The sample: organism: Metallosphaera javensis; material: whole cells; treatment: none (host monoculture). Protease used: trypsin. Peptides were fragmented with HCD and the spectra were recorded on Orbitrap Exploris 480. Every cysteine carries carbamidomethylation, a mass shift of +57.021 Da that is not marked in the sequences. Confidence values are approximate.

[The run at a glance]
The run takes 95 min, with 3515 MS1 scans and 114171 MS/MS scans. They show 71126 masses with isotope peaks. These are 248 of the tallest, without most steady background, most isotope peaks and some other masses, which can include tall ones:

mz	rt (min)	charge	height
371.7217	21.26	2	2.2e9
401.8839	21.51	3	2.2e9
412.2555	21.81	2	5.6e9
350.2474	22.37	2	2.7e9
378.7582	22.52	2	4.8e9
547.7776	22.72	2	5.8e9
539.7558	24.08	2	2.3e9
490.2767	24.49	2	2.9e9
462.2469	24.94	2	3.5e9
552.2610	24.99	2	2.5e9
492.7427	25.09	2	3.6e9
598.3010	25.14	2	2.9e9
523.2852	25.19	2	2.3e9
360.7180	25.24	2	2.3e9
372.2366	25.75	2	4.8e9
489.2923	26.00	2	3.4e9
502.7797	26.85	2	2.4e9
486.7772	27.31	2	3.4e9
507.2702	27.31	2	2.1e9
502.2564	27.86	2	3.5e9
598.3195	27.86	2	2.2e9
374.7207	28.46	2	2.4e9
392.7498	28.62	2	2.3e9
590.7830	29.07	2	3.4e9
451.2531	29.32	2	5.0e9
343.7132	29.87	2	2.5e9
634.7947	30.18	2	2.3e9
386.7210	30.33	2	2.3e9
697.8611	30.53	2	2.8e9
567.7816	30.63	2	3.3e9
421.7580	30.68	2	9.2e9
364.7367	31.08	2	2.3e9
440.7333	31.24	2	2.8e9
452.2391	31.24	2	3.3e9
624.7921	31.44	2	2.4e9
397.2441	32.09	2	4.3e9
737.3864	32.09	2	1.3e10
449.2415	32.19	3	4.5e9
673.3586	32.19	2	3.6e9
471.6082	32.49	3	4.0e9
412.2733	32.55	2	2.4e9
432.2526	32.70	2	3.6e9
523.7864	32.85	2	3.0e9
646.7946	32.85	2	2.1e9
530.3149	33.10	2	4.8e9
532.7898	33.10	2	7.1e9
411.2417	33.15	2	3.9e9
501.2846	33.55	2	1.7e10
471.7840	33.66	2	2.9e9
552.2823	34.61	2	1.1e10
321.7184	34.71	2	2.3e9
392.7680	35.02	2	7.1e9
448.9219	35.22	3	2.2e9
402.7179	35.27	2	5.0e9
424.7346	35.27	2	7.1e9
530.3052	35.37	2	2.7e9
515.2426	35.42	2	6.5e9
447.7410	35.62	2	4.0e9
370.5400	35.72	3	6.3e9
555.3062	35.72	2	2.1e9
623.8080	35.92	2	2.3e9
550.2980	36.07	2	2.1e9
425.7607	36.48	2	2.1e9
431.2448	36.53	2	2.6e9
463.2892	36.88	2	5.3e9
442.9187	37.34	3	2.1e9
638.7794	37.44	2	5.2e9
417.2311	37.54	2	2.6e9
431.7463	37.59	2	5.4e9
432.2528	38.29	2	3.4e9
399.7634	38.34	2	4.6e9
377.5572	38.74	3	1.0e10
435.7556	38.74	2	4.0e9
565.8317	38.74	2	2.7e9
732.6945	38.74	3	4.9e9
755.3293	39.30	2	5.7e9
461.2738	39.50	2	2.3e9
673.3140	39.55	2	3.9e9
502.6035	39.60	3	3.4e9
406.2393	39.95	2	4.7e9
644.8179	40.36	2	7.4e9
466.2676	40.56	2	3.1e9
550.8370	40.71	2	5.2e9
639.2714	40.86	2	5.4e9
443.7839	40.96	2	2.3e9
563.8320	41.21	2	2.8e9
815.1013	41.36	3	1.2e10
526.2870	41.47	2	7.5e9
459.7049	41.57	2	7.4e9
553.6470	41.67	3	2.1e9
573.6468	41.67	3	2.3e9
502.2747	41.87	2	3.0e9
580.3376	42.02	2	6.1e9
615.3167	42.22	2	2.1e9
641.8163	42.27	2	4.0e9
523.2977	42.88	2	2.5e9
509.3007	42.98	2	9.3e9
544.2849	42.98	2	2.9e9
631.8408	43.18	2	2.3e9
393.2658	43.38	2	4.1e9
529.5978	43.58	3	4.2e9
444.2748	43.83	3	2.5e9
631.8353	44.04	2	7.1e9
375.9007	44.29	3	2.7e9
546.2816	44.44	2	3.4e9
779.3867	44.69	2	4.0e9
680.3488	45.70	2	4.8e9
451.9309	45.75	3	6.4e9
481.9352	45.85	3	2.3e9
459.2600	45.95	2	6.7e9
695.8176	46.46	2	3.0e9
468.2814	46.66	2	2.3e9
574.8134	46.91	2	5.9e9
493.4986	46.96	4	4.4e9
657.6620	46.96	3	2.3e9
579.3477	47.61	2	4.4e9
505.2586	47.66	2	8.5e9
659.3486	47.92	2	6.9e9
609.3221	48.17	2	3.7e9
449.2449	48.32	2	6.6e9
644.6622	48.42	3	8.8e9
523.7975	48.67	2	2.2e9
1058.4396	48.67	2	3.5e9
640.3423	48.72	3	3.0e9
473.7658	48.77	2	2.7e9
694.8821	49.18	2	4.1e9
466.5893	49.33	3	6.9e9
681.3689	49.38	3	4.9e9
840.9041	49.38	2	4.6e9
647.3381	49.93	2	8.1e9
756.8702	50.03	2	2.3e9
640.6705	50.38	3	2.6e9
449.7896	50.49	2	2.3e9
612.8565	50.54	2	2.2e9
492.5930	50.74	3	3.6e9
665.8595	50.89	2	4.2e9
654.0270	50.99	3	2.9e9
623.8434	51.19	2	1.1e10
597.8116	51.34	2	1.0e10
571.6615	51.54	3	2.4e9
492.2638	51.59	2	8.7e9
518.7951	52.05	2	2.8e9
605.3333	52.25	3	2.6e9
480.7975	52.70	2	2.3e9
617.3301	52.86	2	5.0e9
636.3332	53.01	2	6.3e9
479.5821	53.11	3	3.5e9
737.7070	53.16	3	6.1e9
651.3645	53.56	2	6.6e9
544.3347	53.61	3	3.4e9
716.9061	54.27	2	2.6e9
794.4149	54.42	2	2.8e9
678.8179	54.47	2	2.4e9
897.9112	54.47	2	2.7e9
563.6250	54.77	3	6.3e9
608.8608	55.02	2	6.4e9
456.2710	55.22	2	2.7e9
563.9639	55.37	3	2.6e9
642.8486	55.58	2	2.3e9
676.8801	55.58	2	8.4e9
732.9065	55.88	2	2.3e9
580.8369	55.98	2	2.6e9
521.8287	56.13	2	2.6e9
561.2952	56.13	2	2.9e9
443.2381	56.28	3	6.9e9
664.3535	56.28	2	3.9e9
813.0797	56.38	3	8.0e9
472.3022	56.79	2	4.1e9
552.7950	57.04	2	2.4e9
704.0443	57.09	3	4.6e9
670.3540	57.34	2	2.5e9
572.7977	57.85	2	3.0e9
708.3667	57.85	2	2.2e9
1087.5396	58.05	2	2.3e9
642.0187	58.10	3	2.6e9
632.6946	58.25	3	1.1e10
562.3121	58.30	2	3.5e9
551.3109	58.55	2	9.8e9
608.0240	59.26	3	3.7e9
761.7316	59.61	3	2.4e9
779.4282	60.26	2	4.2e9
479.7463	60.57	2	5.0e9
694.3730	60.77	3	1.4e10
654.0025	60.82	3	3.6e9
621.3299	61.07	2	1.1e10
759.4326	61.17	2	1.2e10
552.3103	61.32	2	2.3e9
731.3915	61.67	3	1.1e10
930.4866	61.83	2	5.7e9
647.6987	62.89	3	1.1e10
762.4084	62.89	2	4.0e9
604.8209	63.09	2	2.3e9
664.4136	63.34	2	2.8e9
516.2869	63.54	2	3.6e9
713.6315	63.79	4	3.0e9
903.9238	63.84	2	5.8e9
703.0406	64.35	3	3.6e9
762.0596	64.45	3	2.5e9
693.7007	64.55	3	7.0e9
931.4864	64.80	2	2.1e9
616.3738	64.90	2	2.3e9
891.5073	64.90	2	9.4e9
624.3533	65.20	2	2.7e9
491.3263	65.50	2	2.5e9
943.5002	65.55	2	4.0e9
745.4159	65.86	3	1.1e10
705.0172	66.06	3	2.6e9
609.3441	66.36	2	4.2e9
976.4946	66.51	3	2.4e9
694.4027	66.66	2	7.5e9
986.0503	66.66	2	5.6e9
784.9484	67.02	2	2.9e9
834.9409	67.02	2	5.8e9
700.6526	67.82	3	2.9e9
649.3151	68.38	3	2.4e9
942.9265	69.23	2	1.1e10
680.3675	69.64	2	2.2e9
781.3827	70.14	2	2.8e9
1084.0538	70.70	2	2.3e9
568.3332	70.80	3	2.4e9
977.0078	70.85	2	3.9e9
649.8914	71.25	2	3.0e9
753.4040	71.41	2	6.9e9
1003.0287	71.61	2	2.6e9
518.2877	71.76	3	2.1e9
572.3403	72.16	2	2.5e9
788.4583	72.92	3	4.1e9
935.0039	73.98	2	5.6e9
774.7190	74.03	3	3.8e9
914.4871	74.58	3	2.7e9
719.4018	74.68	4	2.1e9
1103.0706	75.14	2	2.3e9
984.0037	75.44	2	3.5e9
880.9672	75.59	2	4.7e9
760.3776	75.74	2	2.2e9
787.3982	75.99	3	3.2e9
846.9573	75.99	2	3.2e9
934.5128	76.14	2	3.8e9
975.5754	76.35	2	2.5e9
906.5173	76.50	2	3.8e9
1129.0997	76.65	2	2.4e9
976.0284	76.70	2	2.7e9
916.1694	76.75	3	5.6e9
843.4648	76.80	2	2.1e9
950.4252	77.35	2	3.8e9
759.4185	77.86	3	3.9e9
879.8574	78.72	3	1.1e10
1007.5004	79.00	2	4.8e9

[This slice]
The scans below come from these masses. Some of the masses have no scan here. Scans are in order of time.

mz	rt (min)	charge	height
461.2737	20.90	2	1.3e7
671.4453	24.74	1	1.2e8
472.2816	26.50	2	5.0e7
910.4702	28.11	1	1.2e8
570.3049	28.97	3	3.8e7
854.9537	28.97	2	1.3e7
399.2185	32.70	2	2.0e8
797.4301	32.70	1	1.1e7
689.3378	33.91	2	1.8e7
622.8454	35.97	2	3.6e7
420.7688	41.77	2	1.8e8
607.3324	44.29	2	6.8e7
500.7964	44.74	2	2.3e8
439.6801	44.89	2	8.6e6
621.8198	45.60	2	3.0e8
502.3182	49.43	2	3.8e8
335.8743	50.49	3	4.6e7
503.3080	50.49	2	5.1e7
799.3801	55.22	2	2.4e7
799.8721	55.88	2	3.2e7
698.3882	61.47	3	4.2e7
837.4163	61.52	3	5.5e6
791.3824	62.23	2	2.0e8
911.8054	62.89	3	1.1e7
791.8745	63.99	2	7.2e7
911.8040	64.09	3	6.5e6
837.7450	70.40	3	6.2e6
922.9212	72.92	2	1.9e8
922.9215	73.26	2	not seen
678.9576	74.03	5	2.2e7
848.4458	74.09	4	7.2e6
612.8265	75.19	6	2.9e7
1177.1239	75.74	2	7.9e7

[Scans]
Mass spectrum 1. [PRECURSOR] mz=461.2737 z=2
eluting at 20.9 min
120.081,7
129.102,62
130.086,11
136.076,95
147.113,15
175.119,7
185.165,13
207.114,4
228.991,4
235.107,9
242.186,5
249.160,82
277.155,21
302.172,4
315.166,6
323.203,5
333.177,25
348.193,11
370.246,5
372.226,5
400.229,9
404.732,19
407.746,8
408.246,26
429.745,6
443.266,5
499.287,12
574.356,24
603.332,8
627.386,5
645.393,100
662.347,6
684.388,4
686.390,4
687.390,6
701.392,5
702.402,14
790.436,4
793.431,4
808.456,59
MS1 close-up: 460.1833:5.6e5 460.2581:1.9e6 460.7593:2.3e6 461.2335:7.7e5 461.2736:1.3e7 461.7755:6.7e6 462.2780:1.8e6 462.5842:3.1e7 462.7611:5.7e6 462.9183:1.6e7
Possible peptides: no reliable match

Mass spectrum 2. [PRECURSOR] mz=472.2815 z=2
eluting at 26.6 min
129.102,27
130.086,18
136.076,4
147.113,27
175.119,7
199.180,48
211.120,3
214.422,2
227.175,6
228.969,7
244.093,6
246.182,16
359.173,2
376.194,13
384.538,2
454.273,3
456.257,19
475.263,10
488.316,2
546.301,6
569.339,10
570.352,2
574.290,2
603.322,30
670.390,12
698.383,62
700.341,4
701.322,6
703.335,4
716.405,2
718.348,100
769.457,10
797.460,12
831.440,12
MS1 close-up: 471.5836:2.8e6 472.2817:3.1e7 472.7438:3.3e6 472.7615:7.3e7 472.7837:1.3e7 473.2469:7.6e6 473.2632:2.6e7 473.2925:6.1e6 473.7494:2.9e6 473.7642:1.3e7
Possible peptides: {"ARLDIEVK": "probable, 85%"}
Identified fragments:
- 129.102: y1-H2O+
- 130.086: y1-NH3+
- 147.113: y1+
- 211.120: b2-NH3+
- 246.182: y2+
- 456.257: b4+
- 488.316: y4+
- 569.339: b5+
- 670.390: a6+
- 698.383: b6+
- 716.405: y6+
- 769.457: a7+
- 797.460: b7+

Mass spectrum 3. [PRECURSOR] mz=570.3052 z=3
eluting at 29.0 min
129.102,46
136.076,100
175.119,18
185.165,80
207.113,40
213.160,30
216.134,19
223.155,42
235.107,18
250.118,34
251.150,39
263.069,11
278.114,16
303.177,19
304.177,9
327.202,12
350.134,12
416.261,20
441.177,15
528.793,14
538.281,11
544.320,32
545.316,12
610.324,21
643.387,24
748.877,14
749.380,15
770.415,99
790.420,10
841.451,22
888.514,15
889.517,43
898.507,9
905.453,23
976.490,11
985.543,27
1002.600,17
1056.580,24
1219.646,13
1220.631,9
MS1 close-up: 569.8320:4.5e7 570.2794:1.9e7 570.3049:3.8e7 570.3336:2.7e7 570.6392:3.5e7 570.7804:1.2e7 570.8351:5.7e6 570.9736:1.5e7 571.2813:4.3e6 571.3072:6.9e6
Possible peptides: {"IVNYYASKPQIQER": "secure, 99%"}
Identified fragments:
- 136.076: Imm-Y
- 175.119: y1+
- 185.165: a2+
- 213.160: b2+
- 216.134: int SK
- 250.118: int NY-CO
- 278.114: int NY
- 327.202: b3+
- 441.177: int NYY
- 528.793: y9++
- 610.324: y10++
- 748.877: y12++
- 749.380: y12++ M+1
- 770.415: y6+
- 898.507: y7+
- 985.543: y8+
- 1056.580: y9+
- 1219.646: y10+
Looks chimeric with: YADM(ox)VQIGAR (2+), giving b2+ 235.107, y3+ 303.177, b3+ 350.134, y4+ 416.261, y5+ 544.320, y6+ 643.387, y7+ 790.420, y8+ 905.453, y9+ 976.490

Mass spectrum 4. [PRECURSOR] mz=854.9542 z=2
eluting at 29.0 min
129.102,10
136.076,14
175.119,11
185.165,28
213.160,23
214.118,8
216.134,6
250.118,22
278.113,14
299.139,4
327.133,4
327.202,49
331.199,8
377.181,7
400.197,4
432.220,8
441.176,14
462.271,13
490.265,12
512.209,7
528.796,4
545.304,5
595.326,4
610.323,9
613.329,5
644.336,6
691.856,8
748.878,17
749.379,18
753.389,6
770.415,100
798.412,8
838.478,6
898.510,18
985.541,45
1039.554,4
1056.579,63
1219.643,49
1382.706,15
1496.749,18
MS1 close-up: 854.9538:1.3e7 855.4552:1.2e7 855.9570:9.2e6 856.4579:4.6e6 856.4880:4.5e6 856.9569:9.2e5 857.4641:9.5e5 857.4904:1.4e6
Same neutral mass as scan 3, in a different charge state and at about the same time. The peaks in common include scan 3's y6+, y7+, y8+, y9+, y9++, y10+, y10++ and y12++.
Possible peptides: {"IVNYYASKPQIQER": "secure, 99%"}
Identified fragments:
- 136.076: Imm-Y
- 175.119: y1+
- 185.165: a2+
- 213.160: b2+
- 214.118: int VN
- 216.134: int SK
- 250.118: int NY-CO
- 278.113: int NY
- 299.139: int YY-CO
- 327.133: int YY
- 327.202: b3+
- 377.181: int VNY
- 432.220: y3+
- 441.176: int NYY
- 462.271: a4+
- 490.265: b4+
- 528.796: y9++
- 545.304: y4+
- 610.323: y10++
- 691.856: y11++
- 748.878: y12++
- 749.379: y12++ M+1
- 753.389: y6-NH3+
- 770.415: y6+
- 798.412: y13++
- 898.510: y7+
- 985.541: y8+
- 1039.554: y9-NH3+
- 1056.579: y9+
- 1219.643: y10+
- 1382.706: y11+
- 1496.749: y12+

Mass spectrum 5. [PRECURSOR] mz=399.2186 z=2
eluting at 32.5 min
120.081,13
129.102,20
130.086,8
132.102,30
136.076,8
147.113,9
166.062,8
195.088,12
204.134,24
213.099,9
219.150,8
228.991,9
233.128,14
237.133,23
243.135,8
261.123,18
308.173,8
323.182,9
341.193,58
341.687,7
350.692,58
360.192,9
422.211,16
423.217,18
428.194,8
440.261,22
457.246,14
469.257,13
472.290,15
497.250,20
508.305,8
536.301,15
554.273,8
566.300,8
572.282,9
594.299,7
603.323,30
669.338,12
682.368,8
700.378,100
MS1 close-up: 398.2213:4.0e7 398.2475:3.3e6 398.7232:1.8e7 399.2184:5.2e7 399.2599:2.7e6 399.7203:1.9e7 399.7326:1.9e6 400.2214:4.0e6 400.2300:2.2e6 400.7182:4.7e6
Possible peptides: {"PPYVHGK": "secure, 99%"}
Identified fragments:
- 129.102: y1-H2O+
- 130.086: y1-NH3+
- 136.076: Imm-Y
- 147.113: y1+
- 195.088: int HG
- 204.134: y2+
- 233.128: int PY-CO
- 237.133: int VH
- 261.123: int PY
- 323.182: y3-H2O+
- 341.193: y3+
- 350.692: y6++
- 360.192: int PYV
- 440.261: y4+
- 457.246: b4+
- 497.250: int PYVH
- 554.273: int PYVHG
- 594.299: b5+
- 603.323: y5+
- 700.378: y6+

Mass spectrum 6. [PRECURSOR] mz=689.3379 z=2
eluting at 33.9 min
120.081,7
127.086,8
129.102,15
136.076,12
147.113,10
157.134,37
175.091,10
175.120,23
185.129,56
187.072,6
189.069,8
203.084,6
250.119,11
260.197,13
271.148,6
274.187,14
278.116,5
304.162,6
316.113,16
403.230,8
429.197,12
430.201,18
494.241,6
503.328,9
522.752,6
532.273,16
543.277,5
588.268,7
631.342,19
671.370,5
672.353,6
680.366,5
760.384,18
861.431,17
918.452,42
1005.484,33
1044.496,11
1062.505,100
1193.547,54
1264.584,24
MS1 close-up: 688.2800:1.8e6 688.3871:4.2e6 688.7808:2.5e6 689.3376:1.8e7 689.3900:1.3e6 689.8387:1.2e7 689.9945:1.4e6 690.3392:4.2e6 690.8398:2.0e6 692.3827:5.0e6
Possible peptides: {"IAMGSGTEVEEVR": "secure, 99%"}
Identified fragments:
- 157.134: a2+
- 175.091: int AM-CO
- 175.120: y1+
- 185.129: b2+
- 189.069: int MG
- 203.084: int AM
- 274.187: y2+
- 403.230: y3+
- 494.241: y9-H2O++
- 522.752: y10-H2O++
- 532.273: y4+
- 588.268: y11-H2O++
- 631.342: y5+
- 760.384: y6+
- 861.431: y7+
- 918.452: y8+
- 1005.484: y9+
- 1044.496: y10-H2O+
- 1062.505: y10+
- 1193.547: y11+
- 1264.584: y12+

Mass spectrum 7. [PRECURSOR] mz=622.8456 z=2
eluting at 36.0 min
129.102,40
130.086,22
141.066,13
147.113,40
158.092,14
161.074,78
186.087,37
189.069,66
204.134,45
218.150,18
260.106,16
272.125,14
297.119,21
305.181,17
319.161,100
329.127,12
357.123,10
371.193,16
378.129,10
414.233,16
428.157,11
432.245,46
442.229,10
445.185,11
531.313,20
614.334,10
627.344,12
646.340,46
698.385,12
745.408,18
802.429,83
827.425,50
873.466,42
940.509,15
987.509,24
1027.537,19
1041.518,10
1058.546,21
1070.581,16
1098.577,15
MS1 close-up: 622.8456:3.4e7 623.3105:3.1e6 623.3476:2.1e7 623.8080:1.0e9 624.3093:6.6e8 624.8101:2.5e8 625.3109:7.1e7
Possible peptides: {"RDLIEAELSAK": "secure, 99%"}
Identified fragments:
- 129.102: y1-H2O+
- 130.086: y1-NH3+
- 147.113: y1+
- 218.150: y2+
- 305.181: y3+
- 614.334: precursor-NH3++
- 627.344: b5+
- 698.385: b6+
- 827.425: b7+
- 940.509: b8+
- 1027.537: b9+
- 1070.581: y10-H2O+
- 1098.577: b10+

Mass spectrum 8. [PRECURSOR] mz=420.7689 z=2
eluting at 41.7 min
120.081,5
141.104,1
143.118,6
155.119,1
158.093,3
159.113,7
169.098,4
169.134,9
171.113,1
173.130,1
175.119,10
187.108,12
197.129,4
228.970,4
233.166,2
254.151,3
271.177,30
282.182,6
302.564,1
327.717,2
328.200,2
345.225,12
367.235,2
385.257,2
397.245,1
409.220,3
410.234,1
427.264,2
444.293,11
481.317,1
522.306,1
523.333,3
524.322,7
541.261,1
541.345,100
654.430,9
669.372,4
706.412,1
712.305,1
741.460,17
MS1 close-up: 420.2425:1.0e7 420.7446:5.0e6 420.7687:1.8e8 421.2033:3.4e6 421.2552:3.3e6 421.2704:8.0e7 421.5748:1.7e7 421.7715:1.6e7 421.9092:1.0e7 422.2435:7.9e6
Possible peptides: {"VSIPVGLR": "secure, 99%"}
Identified fragments:
- 143.118: int GL-CO
- 158.093: y1-NH3+
- 159.113: a2+
- 169.098: b2-H2O+
- 169.134: int PV-CO
- 171.113: int GL
- 175.119: y1+
- 187.108: b2+
- 197.129: int PV
- 254.151: int PVG
- 271.177: y5++
- 282.182: b3-H2O+
- 327.717: y6++
- 328.200: y3-NH3+
- 345.225: y3+
- 367.235: int IPVG
- 397.245: b4+
- 427.264: y4-NH3+
- 444.293: y4+
- 524.322: y5-NH3+
- 541.345: y5+
- 654.430: y6+
- 741.460: y7+

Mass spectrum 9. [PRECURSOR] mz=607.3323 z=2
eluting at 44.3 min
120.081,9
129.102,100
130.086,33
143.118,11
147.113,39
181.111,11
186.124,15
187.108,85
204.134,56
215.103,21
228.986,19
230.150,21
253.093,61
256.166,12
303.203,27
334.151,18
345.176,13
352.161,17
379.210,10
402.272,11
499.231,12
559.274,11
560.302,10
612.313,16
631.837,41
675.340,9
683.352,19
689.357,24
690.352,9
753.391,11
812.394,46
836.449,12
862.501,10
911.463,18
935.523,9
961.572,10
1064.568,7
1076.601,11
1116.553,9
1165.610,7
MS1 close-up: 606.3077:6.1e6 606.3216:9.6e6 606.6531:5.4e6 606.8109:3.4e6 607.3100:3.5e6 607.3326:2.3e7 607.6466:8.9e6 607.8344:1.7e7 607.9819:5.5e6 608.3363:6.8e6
Possible peptides: {"HDVFLAEVVGK": "secure, 99%"}
Identified fragments:
- 120.081: Imm-F
- 129.102: y1-H2O+
- 130.086: y1-NH3+
- 147.113: y1+
- 186.124: y2-H2O+
- 187.108: y2-NH3+
- 204.134: y2+
- 215.103: int DV
- 253.093: b2+
- 256.166: int VVG
- 303.203: y3+
- 334.151: b3-H2O+
- 352.161: b3+
- 402.272: y4+
- 499.231: b4+
- 612.313: b5+
- 683.352: b6+
- 812.394: b7+
- 862.501: y8+
- 911.463: b8+
- 961.572: y9+
- 1076.601: y10+

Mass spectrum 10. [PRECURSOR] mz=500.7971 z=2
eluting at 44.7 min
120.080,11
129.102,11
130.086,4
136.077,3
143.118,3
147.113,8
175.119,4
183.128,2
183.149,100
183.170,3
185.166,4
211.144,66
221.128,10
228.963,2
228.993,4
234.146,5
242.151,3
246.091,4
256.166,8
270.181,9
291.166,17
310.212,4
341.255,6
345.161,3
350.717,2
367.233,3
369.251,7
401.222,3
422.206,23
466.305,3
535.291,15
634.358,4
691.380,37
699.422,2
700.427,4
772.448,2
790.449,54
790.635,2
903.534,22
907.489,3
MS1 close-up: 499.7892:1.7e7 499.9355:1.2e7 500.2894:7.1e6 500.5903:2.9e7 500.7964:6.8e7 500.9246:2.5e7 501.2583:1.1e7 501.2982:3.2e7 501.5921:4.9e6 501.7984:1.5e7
Possible peptides: {"PLVGVIMGSK": "secure, 99%"}
Identified fragments:
- 129.102: y1-H2O+
- 130.086: y1-NH3+
- 147.113: y1+
- 183.149: a2+
- 211.144: b2+
- 234.146: y2+
- 256.166: int VGV
- 270.181: int LVG
- 291.166: y3+
- 310.212: b3+
- 367.233: b4+
- 369.251: int LVGV
- 401.222: int GVIM
- 422.206: y4+
- 466.305: b5+
- 535.291: y5+
- 634.358: y6+
- 691.380: y7+
- 790.449: y8+
- 903.534: y9+

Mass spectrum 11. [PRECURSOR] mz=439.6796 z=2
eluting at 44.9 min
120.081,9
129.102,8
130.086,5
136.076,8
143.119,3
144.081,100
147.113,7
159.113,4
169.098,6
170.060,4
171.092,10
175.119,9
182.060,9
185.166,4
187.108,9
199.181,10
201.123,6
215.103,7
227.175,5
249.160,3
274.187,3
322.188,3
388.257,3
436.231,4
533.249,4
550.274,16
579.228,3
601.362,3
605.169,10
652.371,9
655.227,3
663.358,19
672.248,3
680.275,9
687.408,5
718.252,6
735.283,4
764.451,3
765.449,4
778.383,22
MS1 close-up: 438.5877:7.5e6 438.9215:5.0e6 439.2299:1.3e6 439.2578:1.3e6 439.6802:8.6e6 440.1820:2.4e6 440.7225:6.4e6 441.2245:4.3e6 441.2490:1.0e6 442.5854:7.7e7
Possible peptides: unidentified

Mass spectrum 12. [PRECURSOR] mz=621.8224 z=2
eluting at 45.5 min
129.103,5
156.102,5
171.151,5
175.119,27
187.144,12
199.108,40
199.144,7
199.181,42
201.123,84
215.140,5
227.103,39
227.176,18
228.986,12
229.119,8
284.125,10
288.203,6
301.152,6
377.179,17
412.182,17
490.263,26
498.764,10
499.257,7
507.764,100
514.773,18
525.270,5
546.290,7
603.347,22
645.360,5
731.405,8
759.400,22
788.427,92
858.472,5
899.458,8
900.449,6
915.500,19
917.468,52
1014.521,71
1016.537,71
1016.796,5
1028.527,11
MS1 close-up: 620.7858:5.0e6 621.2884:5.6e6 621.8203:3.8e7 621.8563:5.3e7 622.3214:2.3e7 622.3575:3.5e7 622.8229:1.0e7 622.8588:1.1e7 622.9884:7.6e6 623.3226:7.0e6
Possible peptides: {"DIPEGQILSDR": "secure, 99%"}
Identified fragments:
- 175.119: y1+
- 199.108: int PE-CO
- 199.181: int IL-CO
- 201.123: a2+
- 227.103: int PE
- 227.176: int IL
- 229.119: b2+
- 284.125: int PEG
- 377.179: y3+
- 412.182: int PEGQ
- 490.263: y4+
- 498.764: y9-H2O++
- 507.764: y9++
- 525.270: int PEGQI
- 603.347: y5+
- 731.405: y6+
- 788.427: y7+
- 899.458: y8-H2O+
- 900.449: y8-NH3+
- 917.468: y8+
- 1014.521: y9+

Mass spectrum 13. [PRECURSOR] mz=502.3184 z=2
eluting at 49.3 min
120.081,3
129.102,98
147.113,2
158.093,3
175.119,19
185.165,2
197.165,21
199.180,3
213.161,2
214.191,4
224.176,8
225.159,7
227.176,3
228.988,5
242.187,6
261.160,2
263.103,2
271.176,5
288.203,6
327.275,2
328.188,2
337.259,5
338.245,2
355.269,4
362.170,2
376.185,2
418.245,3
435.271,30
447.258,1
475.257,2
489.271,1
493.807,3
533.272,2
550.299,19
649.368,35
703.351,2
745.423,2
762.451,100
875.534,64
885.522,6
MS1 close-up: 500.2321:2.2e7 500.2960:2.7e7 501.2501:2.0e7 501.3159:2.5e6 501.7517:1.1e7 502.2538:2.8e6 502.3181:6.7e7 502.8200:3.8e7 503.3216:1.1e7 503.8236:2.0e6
Possible peptides: {"KLLVDFLR": "secure, 99%"}
Identified fragments:
- 120.081: Imm-F
- 158.093: y1-NH3+
- 175.119: y1+
- 185.165: int LV-CO
- 199.180: int LL-CO
- 213.161: int LV
- 214.191: a2+
- 224.176: b2-H2O+
- 225.159: b2-NH3+
- 227.176: int LL
- 242.187: b2+
- 261.160: int FL
- 263.103: int DF
- 271.176: y2-NH3+
- 288.203: y2+
- 327.275: a3+
- 328.188: int LVD
- 337.259: b3-H2O+
- 338.245: b3-NH3+
- 355.269: b3+
- 362.170: int VDF
- 376.185: int DFL
- 418.245: y3-NH3+
- 435.271: y3+
- 475.257: int LVDF
- 493.807: precursor-NH3++
- 533.272: y4-NH3+
- 550.299: y4+
- 649.368: y5+
- 745.423: y6-NH3+
- 762.451: y6+
- 875.534: y7+

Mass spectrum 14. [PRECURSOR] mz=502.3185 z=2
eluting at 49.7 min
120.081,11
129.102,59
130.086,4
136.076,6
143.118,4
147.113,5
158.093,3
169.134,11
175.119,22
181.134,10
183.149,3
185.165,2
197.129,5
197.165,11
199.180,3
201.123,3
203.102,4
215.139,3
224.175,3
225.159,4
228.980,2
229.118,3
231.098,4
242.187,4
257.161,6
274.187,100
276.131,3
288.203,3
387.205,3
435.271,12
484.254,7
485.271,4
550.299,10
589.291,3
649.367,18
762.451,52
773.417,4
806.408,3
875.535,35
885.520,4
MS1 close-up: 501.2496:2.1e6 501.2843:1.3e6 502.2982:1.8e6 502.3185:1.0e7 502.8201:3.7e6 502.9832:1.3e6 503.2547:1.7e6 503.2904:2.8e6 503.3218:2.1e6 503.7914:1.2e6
The same precursor as scan 13 and at about the same time. The peaks in common include scan 13's b2+, y1+, y2+, y3+, y4+, y5+, y6+ and y7+.
Possible peptides: {"KLLVDFLR": "secure, 99%"}
Identified fragments:
- 120.081: Imm-F
- 158.093: y1-NH3+
- 175.119: y1+
- 224.175: b2-H2O+
- 225.159: b2-NH3+
- 242.187: b2+
- 288.203: y2+
- 435.271: y3+
- 550.299: y4+
- 649.367: y5+
- 762.451: y6+
- 875.535: y7+

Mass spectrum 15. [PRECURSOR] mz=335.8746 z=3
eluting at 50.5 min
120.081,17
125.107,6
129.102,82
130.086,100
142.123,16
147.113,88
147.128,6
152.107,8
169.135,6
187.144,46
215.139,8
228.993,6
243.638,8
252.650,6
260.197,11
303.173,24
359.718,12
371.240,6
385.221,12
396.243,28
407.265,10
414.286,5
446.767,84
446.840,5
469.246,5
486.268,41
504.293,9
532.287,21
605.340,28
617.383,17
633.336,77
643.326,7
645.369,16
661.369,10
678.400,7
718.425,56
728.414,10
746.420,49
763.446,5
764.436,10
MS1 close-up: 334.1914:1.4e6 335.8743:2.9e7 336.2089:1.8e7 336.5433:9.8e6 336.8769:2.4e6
Possible peptides: {"LTIRDFLK": "secure, 99%"}
Identified fragments:
- 120.081: Imm-F
- 129.102: y1-H2O+
- 130.086: y1-NH3+
- 147.113: y1+
- 187.144: a2+
- 215.139: b2+
- 260.197: y2+
- 371.240: int TIR
- 385.221: int IRD
- 396.243: y6++
- 407.265: y3+
- 446.767: y7++
- 486.268: int TIRD
- 532.287: int IRDF
- 661.369: y5-NH3+
- 678.400: y5+
- 718.425: a6+
- 728.414: b6-H2O+
- 746.420: b6+

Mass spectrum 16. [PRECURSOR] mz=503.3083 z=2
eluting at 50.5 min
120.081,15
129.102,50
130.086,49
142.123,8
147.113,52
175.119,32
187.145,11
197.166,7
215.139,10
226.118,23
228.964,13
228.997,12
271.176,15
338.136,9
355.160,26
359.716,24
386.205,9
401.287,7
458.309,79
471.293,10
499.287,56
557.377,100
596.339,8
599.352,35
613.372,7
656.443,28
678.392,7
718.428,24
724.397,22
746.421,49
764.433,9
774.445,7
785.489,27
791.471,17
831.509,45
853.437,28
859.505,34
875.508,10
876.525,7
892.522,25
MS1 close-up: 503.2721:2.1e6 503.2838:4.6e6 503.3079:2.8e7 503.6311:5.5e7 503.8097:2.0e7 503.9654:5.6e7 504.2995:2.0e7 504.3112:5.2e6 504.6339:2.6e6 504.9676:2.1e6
The same neutral mass as scan 15, in a different charge state and at about the same time. The peaks in common include that scan's b2+, b6+, y1+ and y5+.
Possible peptides: {"LTIRDFLK": "secure, 99%"}
Identified fragments:
- 120.081: Imm-F
- 129.102: y1-H2O+
- 130.086: y1-NH3+
- 147.113: y1+
- 187.145: a2+
- 215.139: b2+
- 599.352: b5+
- 678.392: y5+
- 718.428: a6+
- 746.421: b6+
- 774.445: y6-NH3+
- 831.509: a7+
- 859.505: b7+
- 875.508: y7-NH3+
- 892.522: y7+
Looks chimeric with: KQEIPQEVVGLLR (3+), giving y1+ 175.119, b3+ 386.205, y3+ 401.287, y4+ 458.309, b4+ 499.287, y5+ 557.377, b5+ 596.339, y6+ 656.443, b6+ 724.397, y7+ 785.489, b7+ 853.437

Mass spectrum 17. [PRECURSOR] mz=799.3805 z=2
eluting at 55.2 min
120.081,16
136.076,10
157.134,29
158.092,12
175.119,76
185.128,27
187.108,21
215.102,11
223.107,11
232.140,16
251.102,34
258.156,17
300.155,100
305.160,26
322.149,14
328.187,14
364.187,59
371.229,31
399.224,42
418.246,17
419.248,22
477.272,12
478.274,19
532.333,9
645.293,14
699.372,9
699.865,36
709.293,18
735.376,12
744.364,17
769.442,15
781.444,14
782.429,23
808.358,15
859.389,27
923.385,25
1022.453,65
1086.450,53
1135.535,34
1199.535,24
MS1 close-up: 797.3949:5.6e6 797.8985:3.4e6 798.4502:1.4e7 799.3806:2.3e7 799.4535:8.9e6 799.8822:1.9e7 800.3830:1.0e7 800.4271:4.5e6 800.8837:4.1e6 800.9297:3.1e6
Possible peptides: {"ALDVIYDVTNGDM(ox)R": "secure, 99%"}
Identified fragments:
- 136.076: Imm-Y
- 157.134: a2+
- 158.092: y1-NH3+
- 175.119: y1+
- 185.128: b2+
- 187.108: int DV-CO
- 215.102: int DV
- 258.156: y2-CH4SO+
- 300.155: b3+
- 328.187: int LDV
- 371.229: a4+
- 399.224: b4+
- 645.293: y6-CH4SO+
- 709.293: y6+
- 744.364: y7-CH4SO+
- 808.358: y7+
- 859.389: y8-CH4SO+
- 923.385: y8+
- 1022.453: y9-CH4SO+
- 1086.450: y9+
- 1135.535: y10-CH4SO+
- 1199.535: y10+

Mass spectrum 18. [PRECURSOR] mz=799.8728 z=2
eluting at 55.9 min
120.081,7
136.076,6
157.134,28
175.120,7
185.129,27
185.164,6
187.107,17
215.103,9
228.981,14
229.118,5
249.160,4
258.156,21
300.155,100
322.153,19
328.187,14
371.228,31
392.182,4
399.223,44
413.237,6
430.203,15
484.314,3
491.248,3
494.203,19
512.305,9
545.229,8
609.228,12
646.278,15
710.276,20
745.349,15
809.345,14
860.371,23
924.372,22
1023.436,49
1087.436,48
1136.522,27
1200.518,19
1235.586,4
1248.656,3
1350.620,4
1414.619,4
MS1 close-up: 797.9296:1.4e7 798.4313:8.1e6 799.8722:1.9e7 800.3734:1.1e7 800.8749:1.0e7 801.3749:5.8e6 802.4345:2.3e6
Against scan 17, this peptide measures about 0.98 Da heavier. Recurring here: that scan's b2+, b3+, b4+ and y1+. Shifted by that mass: that scan's y6+ to 710.276, y7+ to 809.345, y8+ to 924.372, y9+ to 1087.436, y10+ to 1200.518.
Possible peptides: {"ALDVIYDVTN(deam)GDM(ox)R": "secure, 99%"}
Identified fragments:
- 136.076: Imm-Y
- 157.134: a2+
- 175.120: y1+
- 185.129: b2+
- 187.107: int DV-CO
- 215.103: int DV
- 229.118: int LD
- 258.156: y2-CH4SO+
- 300.155: b3+
- 322.153: y2+
- 328.187: int LDV
- 371.228: a4+
- 392.182: int IYD
- 399.223: b4+
- 430.203: y4-CH4SO+
- 484.314: a5+
- 491.248: int DVIY
- 494.203: y4+
- 512.305: b5+
- 545.229: y5-CH4SO+
- 609.228: y5+
- 646.278: y6-CH4SO+
- 710.276: y6+
- 745.349: y7-CH4SO+
- 809.345: y7+
- 860.371: y8-CH4SO+
- 924.372: y8+
- 1023.436: y9-CH4SO+
- 1087.436: y9+
- 1136.522: y10-CH4SO+
- 1200.518: y10+
- 1235.586: y11-CH4SO+
- 1350.620: y12-CH4SO+
- 1414.619: y12+

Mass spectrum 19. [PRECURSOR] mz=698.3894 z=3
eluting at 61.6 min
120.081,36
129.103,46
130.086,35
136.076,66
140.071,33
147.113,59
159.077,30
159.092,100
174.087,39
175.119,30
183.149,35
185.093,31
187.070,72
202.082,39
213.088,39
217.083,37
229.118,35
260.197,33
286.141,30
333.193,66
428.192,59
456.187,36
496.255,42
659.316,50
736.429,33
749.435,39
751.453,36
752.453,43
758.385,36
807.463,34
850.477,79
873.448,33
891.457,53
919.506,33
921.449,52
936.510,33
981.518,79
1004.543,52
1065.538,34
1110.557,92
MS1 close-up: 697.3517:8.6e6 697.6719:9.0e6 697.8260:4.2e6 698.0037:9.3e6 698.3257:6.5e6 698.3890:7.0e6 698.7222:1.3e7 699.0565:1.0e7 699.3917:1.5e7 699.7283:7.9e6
Possible peptides: {"KYVN(deam)VSPTVIATTLENTLK with an M+1 precursor": "uncertain, 55%"}
Identified fragments:
- 129.103: y1-H2O+
- 130.086: y1-NH3+
- 136.076: Imm-Y
- 147.113: y1+
- 260.197: y2+
- 873.448: b8-NH3+
- 919.506: y8+

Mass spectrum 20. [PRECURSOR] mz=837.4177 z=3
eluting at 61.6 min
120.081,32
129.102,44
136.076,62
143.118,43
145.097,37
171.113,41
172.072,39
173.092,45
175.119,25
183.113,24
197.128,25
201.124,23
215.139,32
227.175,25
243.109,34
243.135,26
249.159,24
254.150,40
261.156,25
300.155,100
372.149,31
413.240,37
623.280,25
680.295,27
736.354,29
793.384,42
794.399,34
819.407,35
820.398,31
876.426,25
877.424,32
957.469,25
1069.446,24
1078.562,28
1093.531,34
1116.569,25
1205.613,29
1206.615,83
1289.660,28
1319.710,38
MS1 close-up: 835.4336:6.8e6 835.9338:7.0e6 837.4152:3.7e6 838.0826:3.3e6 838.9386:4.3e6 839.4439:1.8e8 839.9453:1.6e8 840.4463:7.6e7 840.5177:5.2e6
Possible peptides: {"NGAELLITDCPLGHVAIETNMNK": "uncertain, 60%"}
Identified fragments:
- 129.102: y1-H2O+
- 172.072: b2+
- 243.109: b3+
- 261.156: y2+
- 372.149: b4+

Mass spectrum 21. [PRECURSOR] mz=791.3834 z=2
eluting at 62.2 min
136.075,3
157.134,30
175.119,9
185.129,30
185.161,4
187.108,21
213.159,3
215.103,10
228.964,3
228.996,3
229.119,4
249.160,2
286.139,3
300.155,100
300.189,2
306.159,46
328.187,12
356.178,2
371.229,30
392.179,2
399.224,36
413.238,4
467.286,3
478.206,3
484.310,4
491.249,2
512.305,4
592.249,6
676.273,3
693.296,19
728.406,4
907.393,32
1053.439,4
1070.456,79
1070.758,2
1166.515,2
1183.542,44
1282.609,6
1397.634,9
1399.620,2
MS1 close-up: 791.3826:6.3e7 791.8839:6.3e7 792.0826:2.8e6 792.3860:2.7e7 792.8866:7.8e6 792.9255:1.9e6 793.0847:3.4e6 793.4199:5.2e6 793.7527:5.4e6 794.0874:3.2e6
Compared with scan 17, the neutral mass is about 15.99 Da lighter. The peaks in common include scan 17's b2+, b3+, b4+ and y1+. Moved by the same mass: scan 17's y6+ to 693.296, y8+ to 907.393, y9+ to 1070.456, y10+ to 1183.542.
Possible peptides: {"ALDVIYDVTNGDMR": "secure, 99%"}
Identified fragments:
- 136.075: Imm-Y
- 157.134: a2+
- 175.119: y1+
- 185.129: b2+
- 187.108: int DV-CO
- 213.159: int VI
- 215.103: int DV
- 229.119: int LD
- 300.155: b3+
- 306.159: y2+
- 328.187: int LDV
- 371.229: a4+
- 392.179: int IYD
- 399.224: b4+
- 478.206: y4+
- 484.310: a5+
- 491.249: int DVIY
- 512.305: b5+
- 592.249: y5+
- 676.273: y6-NH3+
- 693.296: y6+
- 907.393: y8+
- 1053.439: y9-NH3+
- 1070.456: y9+
- 1166.515: y10-NH3+
- 1183.542: y10+
- 1282.609: y11+
- 1397.634: y12+

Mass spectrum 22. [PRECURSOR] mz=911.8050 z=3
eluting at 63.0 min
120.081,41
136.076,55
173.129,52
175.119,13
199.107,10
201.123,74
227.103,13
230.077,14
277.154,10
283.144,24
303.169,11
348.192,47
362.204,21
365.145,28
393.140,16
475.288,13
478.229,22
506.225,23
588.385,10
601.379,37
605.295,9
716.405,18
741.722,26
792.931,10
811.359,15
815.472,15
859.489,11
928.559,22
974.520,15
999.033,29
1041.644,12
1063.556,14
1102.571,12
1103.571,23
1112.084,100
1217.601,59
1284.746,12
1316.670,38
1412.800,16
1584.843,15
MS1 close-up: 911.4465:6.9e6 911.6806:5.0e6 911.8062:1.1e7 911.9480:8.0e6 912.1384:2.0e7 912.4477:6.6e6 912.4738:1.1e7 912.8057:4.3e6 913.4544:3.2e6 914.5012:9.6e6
Possible peptides: {"TVFYPEGGGQLGDQGWLLLDGQRVK": "secure, 99%"}
Identified fragments:
- 120.081: Imm-F
- 136.076: Imm-Y
- 173.129: a2+
- 199.107: int PE-CO
- 201.123: b2+
- 227.103: int PE
- 348.192: b3+
- 792.931: y14++
- 815.472: y7+
- 928.559: y8+
- 999.033: y19++
- 1041.644: y9+
- 1063.556: y20++
- 1103.571: y21-NH3++
- 1112.084: y21++
- 1284.746: y11+
- 1316.670: y24++
- 1412.800: y12+
- 1584.843: y14+

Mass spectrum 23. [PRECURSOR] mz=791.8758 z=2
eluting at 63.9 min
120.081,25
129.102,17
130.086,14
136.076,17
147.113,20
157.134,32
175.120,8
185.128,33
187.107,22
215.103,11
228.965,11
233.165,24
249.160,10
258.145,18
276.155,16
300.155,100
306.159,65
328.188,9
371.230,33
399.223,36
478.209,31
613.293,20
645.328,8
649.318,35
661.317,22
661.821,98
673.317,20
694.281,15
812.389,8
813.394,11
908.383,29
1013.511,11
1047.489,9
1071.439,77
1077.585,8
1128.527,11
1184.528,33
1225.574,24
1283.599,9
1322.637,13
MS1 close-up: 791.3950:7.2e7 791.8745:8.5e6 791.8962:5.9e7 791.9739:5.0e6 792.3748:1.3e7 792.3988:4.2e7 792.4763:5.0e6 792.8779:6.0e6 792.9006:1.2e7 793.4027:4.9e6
Against scan 21, this peptide measures about 0.98 Da heavier. Shared peaks include scan 21's b2+, b3+, b4+, y1+, y2+ and y4+. Moved by the same mass: that scan's y6+ to 694.281, y8+ to 908.383, y9+ to 1071.439, y10+ to 1184.528, y11+ to 1283.599.
Possible peptides: {"ALDVIYDVTN(deam)GDMR": "secure, 98%"}
Identified fragments:
- 136.076: Imm-Y
- 157.134: a2+
- 175.120: y1+
- 185.128: b2+
- 187.107: int DV-CO
- 215.103: int DV
- 300.155: b3+
- 306.159: y2+
- 328.188: int LDV
- 371.230: a4+
- 399.223: b4+
- 478.209: y4+
- 694.281: y6+
- 908.383: y8+
- 1071.439: y9+
- 1184.528: y10+
- 1283.599: y11+

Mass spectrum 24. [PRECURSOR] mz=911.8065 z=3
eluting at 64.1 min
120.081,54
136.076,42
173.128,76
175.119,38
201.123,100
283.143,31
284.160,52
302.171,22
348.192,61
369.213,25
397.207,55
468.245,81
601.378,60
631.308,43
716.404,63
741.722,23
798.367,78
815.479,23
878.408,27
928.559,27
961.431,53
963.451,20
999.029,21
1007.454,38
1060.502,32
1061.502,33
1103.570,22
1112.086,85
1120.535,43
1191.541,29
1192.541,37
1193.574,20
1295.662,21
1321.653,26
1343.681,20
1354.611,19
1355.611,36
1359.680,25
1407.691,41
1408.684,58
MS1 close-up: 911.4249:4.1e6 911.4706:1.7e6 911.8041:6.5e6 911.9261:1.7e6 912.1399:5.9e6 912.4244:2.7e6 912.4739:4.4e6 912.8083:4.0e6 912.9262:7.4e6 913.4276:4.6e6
Same precursor as scan 22. Recurring here: that scan's b2+, b3+, y7+, y8+, y19++ and y21++.
Possible peptides: {"TVFYPEGGGQLGDQGWLLLDGQRVK": "probable, 90%"}
Identified fragments:
- 120.081: Imm-F
- 136.076: Imm-Y
- 173.128: a2+
- 201.123: b2+
- 348.192: b3+
- 815.479: y7+
- 928.559: y8+
- 999.029: y19++
- 1103.570: y21-NH3++
- 1112.086: y21++

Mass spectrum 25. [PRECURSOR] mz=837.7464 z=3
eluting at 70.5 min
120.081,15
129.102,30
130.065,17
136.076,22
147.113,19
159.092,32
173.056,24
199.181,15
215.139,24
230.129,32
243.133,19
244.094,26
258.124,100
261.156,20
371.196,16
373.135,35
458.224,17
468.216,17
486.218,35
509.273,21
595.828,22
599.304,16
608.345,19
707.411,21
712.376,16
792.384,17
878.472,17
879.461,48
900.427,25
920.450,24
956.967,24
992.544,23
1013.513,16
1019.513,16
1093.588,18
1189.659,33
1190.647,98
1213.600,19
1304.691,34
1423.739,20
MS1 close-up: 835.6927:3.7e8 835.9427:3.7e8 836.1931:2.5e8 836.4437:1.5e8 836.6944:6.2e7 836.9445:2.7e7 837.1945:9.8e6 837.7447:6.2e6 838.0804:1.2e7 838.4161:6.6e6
Possible peptides: {"N(deam)GAELLITDCPLGHVAIETNMNK": "secure, 98%"}
Identified fragments:
- 129.102: y1-H2O+
- 147.113: y1+
- 173.056: b2+
- 244.094: b3+
- 261.156: y2+
- 371.196: int GAEL
- 373.135: b4+
- 458.224: a5+
- 486.218: b5+
- 599.304: b6+
- 792.384: y14++
- 900.427: y16++
- 920.450: y8+
- 956.967: y17++
- 1013.513: y18++
- 1019.513: y9+
- 1213.600: y11+
- 1423.739: y13+

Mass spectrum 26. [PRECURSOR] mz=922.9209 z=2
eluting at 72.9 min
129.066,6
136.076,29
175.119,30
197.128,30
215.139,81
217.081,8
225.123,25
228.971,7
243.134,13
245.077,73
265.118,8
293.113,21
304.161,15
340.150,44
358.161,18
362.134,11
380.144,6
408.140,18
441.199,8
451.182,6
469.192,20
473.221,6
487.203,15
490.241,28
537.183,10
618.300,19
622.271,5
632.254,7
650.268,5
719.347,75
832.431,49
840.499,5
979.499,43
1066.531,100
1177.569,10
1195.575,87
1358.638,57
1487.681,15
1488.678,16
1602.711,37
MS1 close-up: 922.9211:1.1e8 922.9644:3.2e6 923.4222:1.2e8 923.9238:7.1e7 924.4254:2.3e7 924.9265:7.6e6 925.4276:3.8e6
Possible peptides: no peptide assigned

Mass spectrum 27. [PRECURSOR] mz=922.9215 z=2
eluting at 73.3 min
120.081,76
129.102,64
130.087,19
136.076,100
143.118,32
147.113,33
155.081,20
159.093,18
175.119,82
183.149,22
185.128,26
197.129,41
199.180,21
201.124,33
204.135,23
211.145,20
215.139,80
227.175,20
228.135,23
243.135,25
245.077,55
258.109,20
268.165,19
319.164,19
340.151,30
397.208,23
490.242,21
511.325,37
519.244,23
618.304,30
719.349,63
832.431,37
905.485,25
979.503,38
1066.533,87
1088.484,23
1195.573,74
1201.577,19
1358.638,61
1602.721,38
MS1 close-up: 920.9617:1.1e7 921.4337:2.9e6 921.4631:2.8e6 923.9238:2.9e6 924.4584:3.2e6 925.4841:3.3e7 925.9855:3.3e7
Possible peptides: no peptide assigned

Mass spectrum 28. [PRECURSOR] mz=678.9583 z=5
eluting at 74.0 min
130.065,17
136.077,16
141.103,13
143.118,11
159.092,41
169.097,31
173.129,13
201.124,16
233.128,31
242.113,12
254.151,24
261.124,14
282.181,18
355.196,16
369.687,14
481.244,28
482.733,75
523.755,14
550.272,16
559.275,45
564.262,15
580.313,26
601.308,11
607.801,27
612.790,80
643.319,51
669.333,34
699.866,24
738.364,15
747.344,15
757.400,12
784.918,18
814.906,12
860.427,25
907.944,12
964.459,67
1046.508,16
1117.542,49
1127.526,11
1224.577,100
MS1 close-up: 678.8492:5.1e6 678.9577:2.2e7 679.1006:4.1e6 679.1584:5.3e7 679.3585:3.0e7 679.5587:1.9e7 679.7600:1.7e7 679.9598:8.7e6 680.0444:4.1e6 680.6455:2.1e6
Possible peptides: unassigned

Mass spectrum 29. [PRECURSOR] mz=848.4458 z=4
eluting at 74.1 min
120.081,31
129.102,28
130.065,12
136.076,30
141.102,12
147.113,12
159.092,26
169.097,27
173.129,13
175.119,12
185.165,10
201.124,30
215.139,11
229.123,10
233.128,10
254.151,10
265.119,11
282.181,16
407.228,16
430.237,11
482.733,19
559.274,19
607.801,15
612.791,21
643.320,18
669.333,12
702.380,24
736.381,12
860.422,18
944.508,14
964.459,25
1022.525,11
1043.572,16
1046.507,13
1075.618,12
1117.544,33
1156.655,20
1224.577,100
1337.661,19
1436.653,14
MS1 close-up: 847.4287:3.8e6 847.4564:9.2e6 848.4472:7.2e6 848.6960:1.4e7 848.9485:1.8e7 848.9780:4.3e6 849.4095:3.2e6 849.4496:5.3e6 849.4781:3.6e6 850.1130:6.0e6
Possible peptides: no peptide assigned

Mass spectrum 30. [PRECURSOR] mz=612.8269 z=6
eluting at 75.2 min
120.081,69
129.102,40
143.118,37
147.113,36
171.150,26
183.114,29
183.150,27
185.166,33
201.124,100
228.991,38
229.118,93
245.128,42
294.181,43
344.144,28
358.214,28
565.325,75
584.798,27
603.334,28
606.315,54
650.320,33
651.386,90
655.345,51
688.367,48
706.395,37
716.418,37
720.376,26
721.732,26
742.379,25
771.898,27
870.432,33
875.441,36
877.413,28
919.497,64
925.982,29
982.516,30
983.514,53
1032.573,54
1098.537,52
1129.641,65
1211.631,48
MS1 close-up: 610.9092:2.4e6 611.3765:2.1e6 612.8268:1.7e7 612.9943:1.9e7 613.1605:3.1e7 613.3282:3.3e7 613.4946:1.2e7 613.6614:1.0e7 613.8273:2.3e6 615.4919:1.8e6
Possible peptides: {"LDIDQLRLEDLDAVVLTHAHLDHSGMIPFLFK": "probable, 90%"}
Identified fragments:
- 120.081: Imm-F
- 129.102: y1-H2O+
- 147.113: y1+
- 201.124: a2+
- 229.118: b2+
- 245.128: int PF
- 294.181: y2+
- 344.144: int DID
- 358.214: int IPF
- 606.315: b10++
- 651.386: y5+
- 655.345: y17+++
- 688.367: y18+++
- 720.376: b12++
- 875.441: y15++
- 925.982: y16++
- 982.516: y17++
- 1211.631: b10+

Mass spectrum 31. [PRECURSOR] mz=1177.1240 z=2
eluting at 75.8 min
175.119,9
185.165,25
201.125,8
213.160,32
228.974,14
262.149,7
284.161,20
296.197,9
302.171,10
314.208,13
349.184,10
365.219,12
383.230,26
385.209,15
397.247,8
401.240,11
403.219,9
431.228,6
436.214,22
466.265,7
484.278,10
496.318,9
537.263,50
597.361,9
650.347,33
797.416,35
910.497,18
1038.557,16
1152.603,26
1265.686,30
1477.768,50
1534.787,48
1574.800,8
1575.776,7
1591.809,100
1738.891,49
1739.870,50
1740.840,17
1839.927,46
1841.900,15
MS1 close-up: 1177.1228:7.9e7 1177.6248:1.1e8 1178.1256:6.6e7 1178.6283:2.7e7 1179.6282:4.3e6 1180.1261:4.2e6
Possible peptides: not identified

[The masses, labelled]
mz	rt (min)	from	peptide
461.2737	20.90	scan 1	no label
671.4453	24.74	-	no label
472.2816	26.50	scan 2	ARLDIEVK
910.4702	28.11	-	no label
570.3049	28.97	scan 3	IVNYYASKPQIQER
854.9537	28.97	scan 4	IVNYYASKPQIQER
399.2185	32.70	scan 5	PPYVHGK
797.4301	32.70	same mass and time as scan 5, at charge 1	PPYVHGK
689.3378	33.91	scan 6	IAMGSGTEVEEVR
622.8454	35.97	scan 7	RDLIEAELSAK
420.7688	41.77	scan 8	VSIPVGLR
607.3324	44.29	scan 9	HDVFLAEVVGK
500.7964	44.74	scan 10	PLVGVIMGSK
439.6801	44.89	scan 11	no label
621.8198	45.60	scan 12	DIPEGQILSDR
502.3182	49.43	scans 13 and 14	KLLVDFLR
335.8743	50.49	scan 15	LTIRDFLK
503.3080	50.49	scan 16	LTIRDFLK
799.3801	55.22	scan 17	ALDVIYDVTNGDM(ox)R
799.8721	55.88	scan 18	ALDVIYDVTN(deam)GDM(ox)R
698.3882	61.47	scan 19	KYVN(deam)VSPTVIATTLENTLK with an M+1 precursor (uncertain)
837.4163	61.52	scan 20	NGAELLITDCPLGHVAIETNMNK (uncertain)
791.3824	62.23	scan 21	ALDVIYDVTNGDMR
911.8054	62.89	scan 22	TVFYPEGGGQLGDQGWLLLDGQRVK
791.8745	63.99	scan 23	ALDVIYDVTN(deam)GDMR
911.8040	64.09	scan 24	TVFYPEGGGQLGDQGWLLLDGQRVK
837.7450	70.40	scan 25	N(deam)GAELLITDCPLGHVAIETNMNK
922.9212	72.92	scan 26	no label
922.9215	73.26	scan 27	no label
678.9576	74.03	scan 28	no label
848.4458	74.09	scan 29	no label
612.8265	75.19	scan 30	LDIDQLRLEDLDAVVLTHAHLDHSGMIPFLFK
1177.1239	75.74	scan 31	no label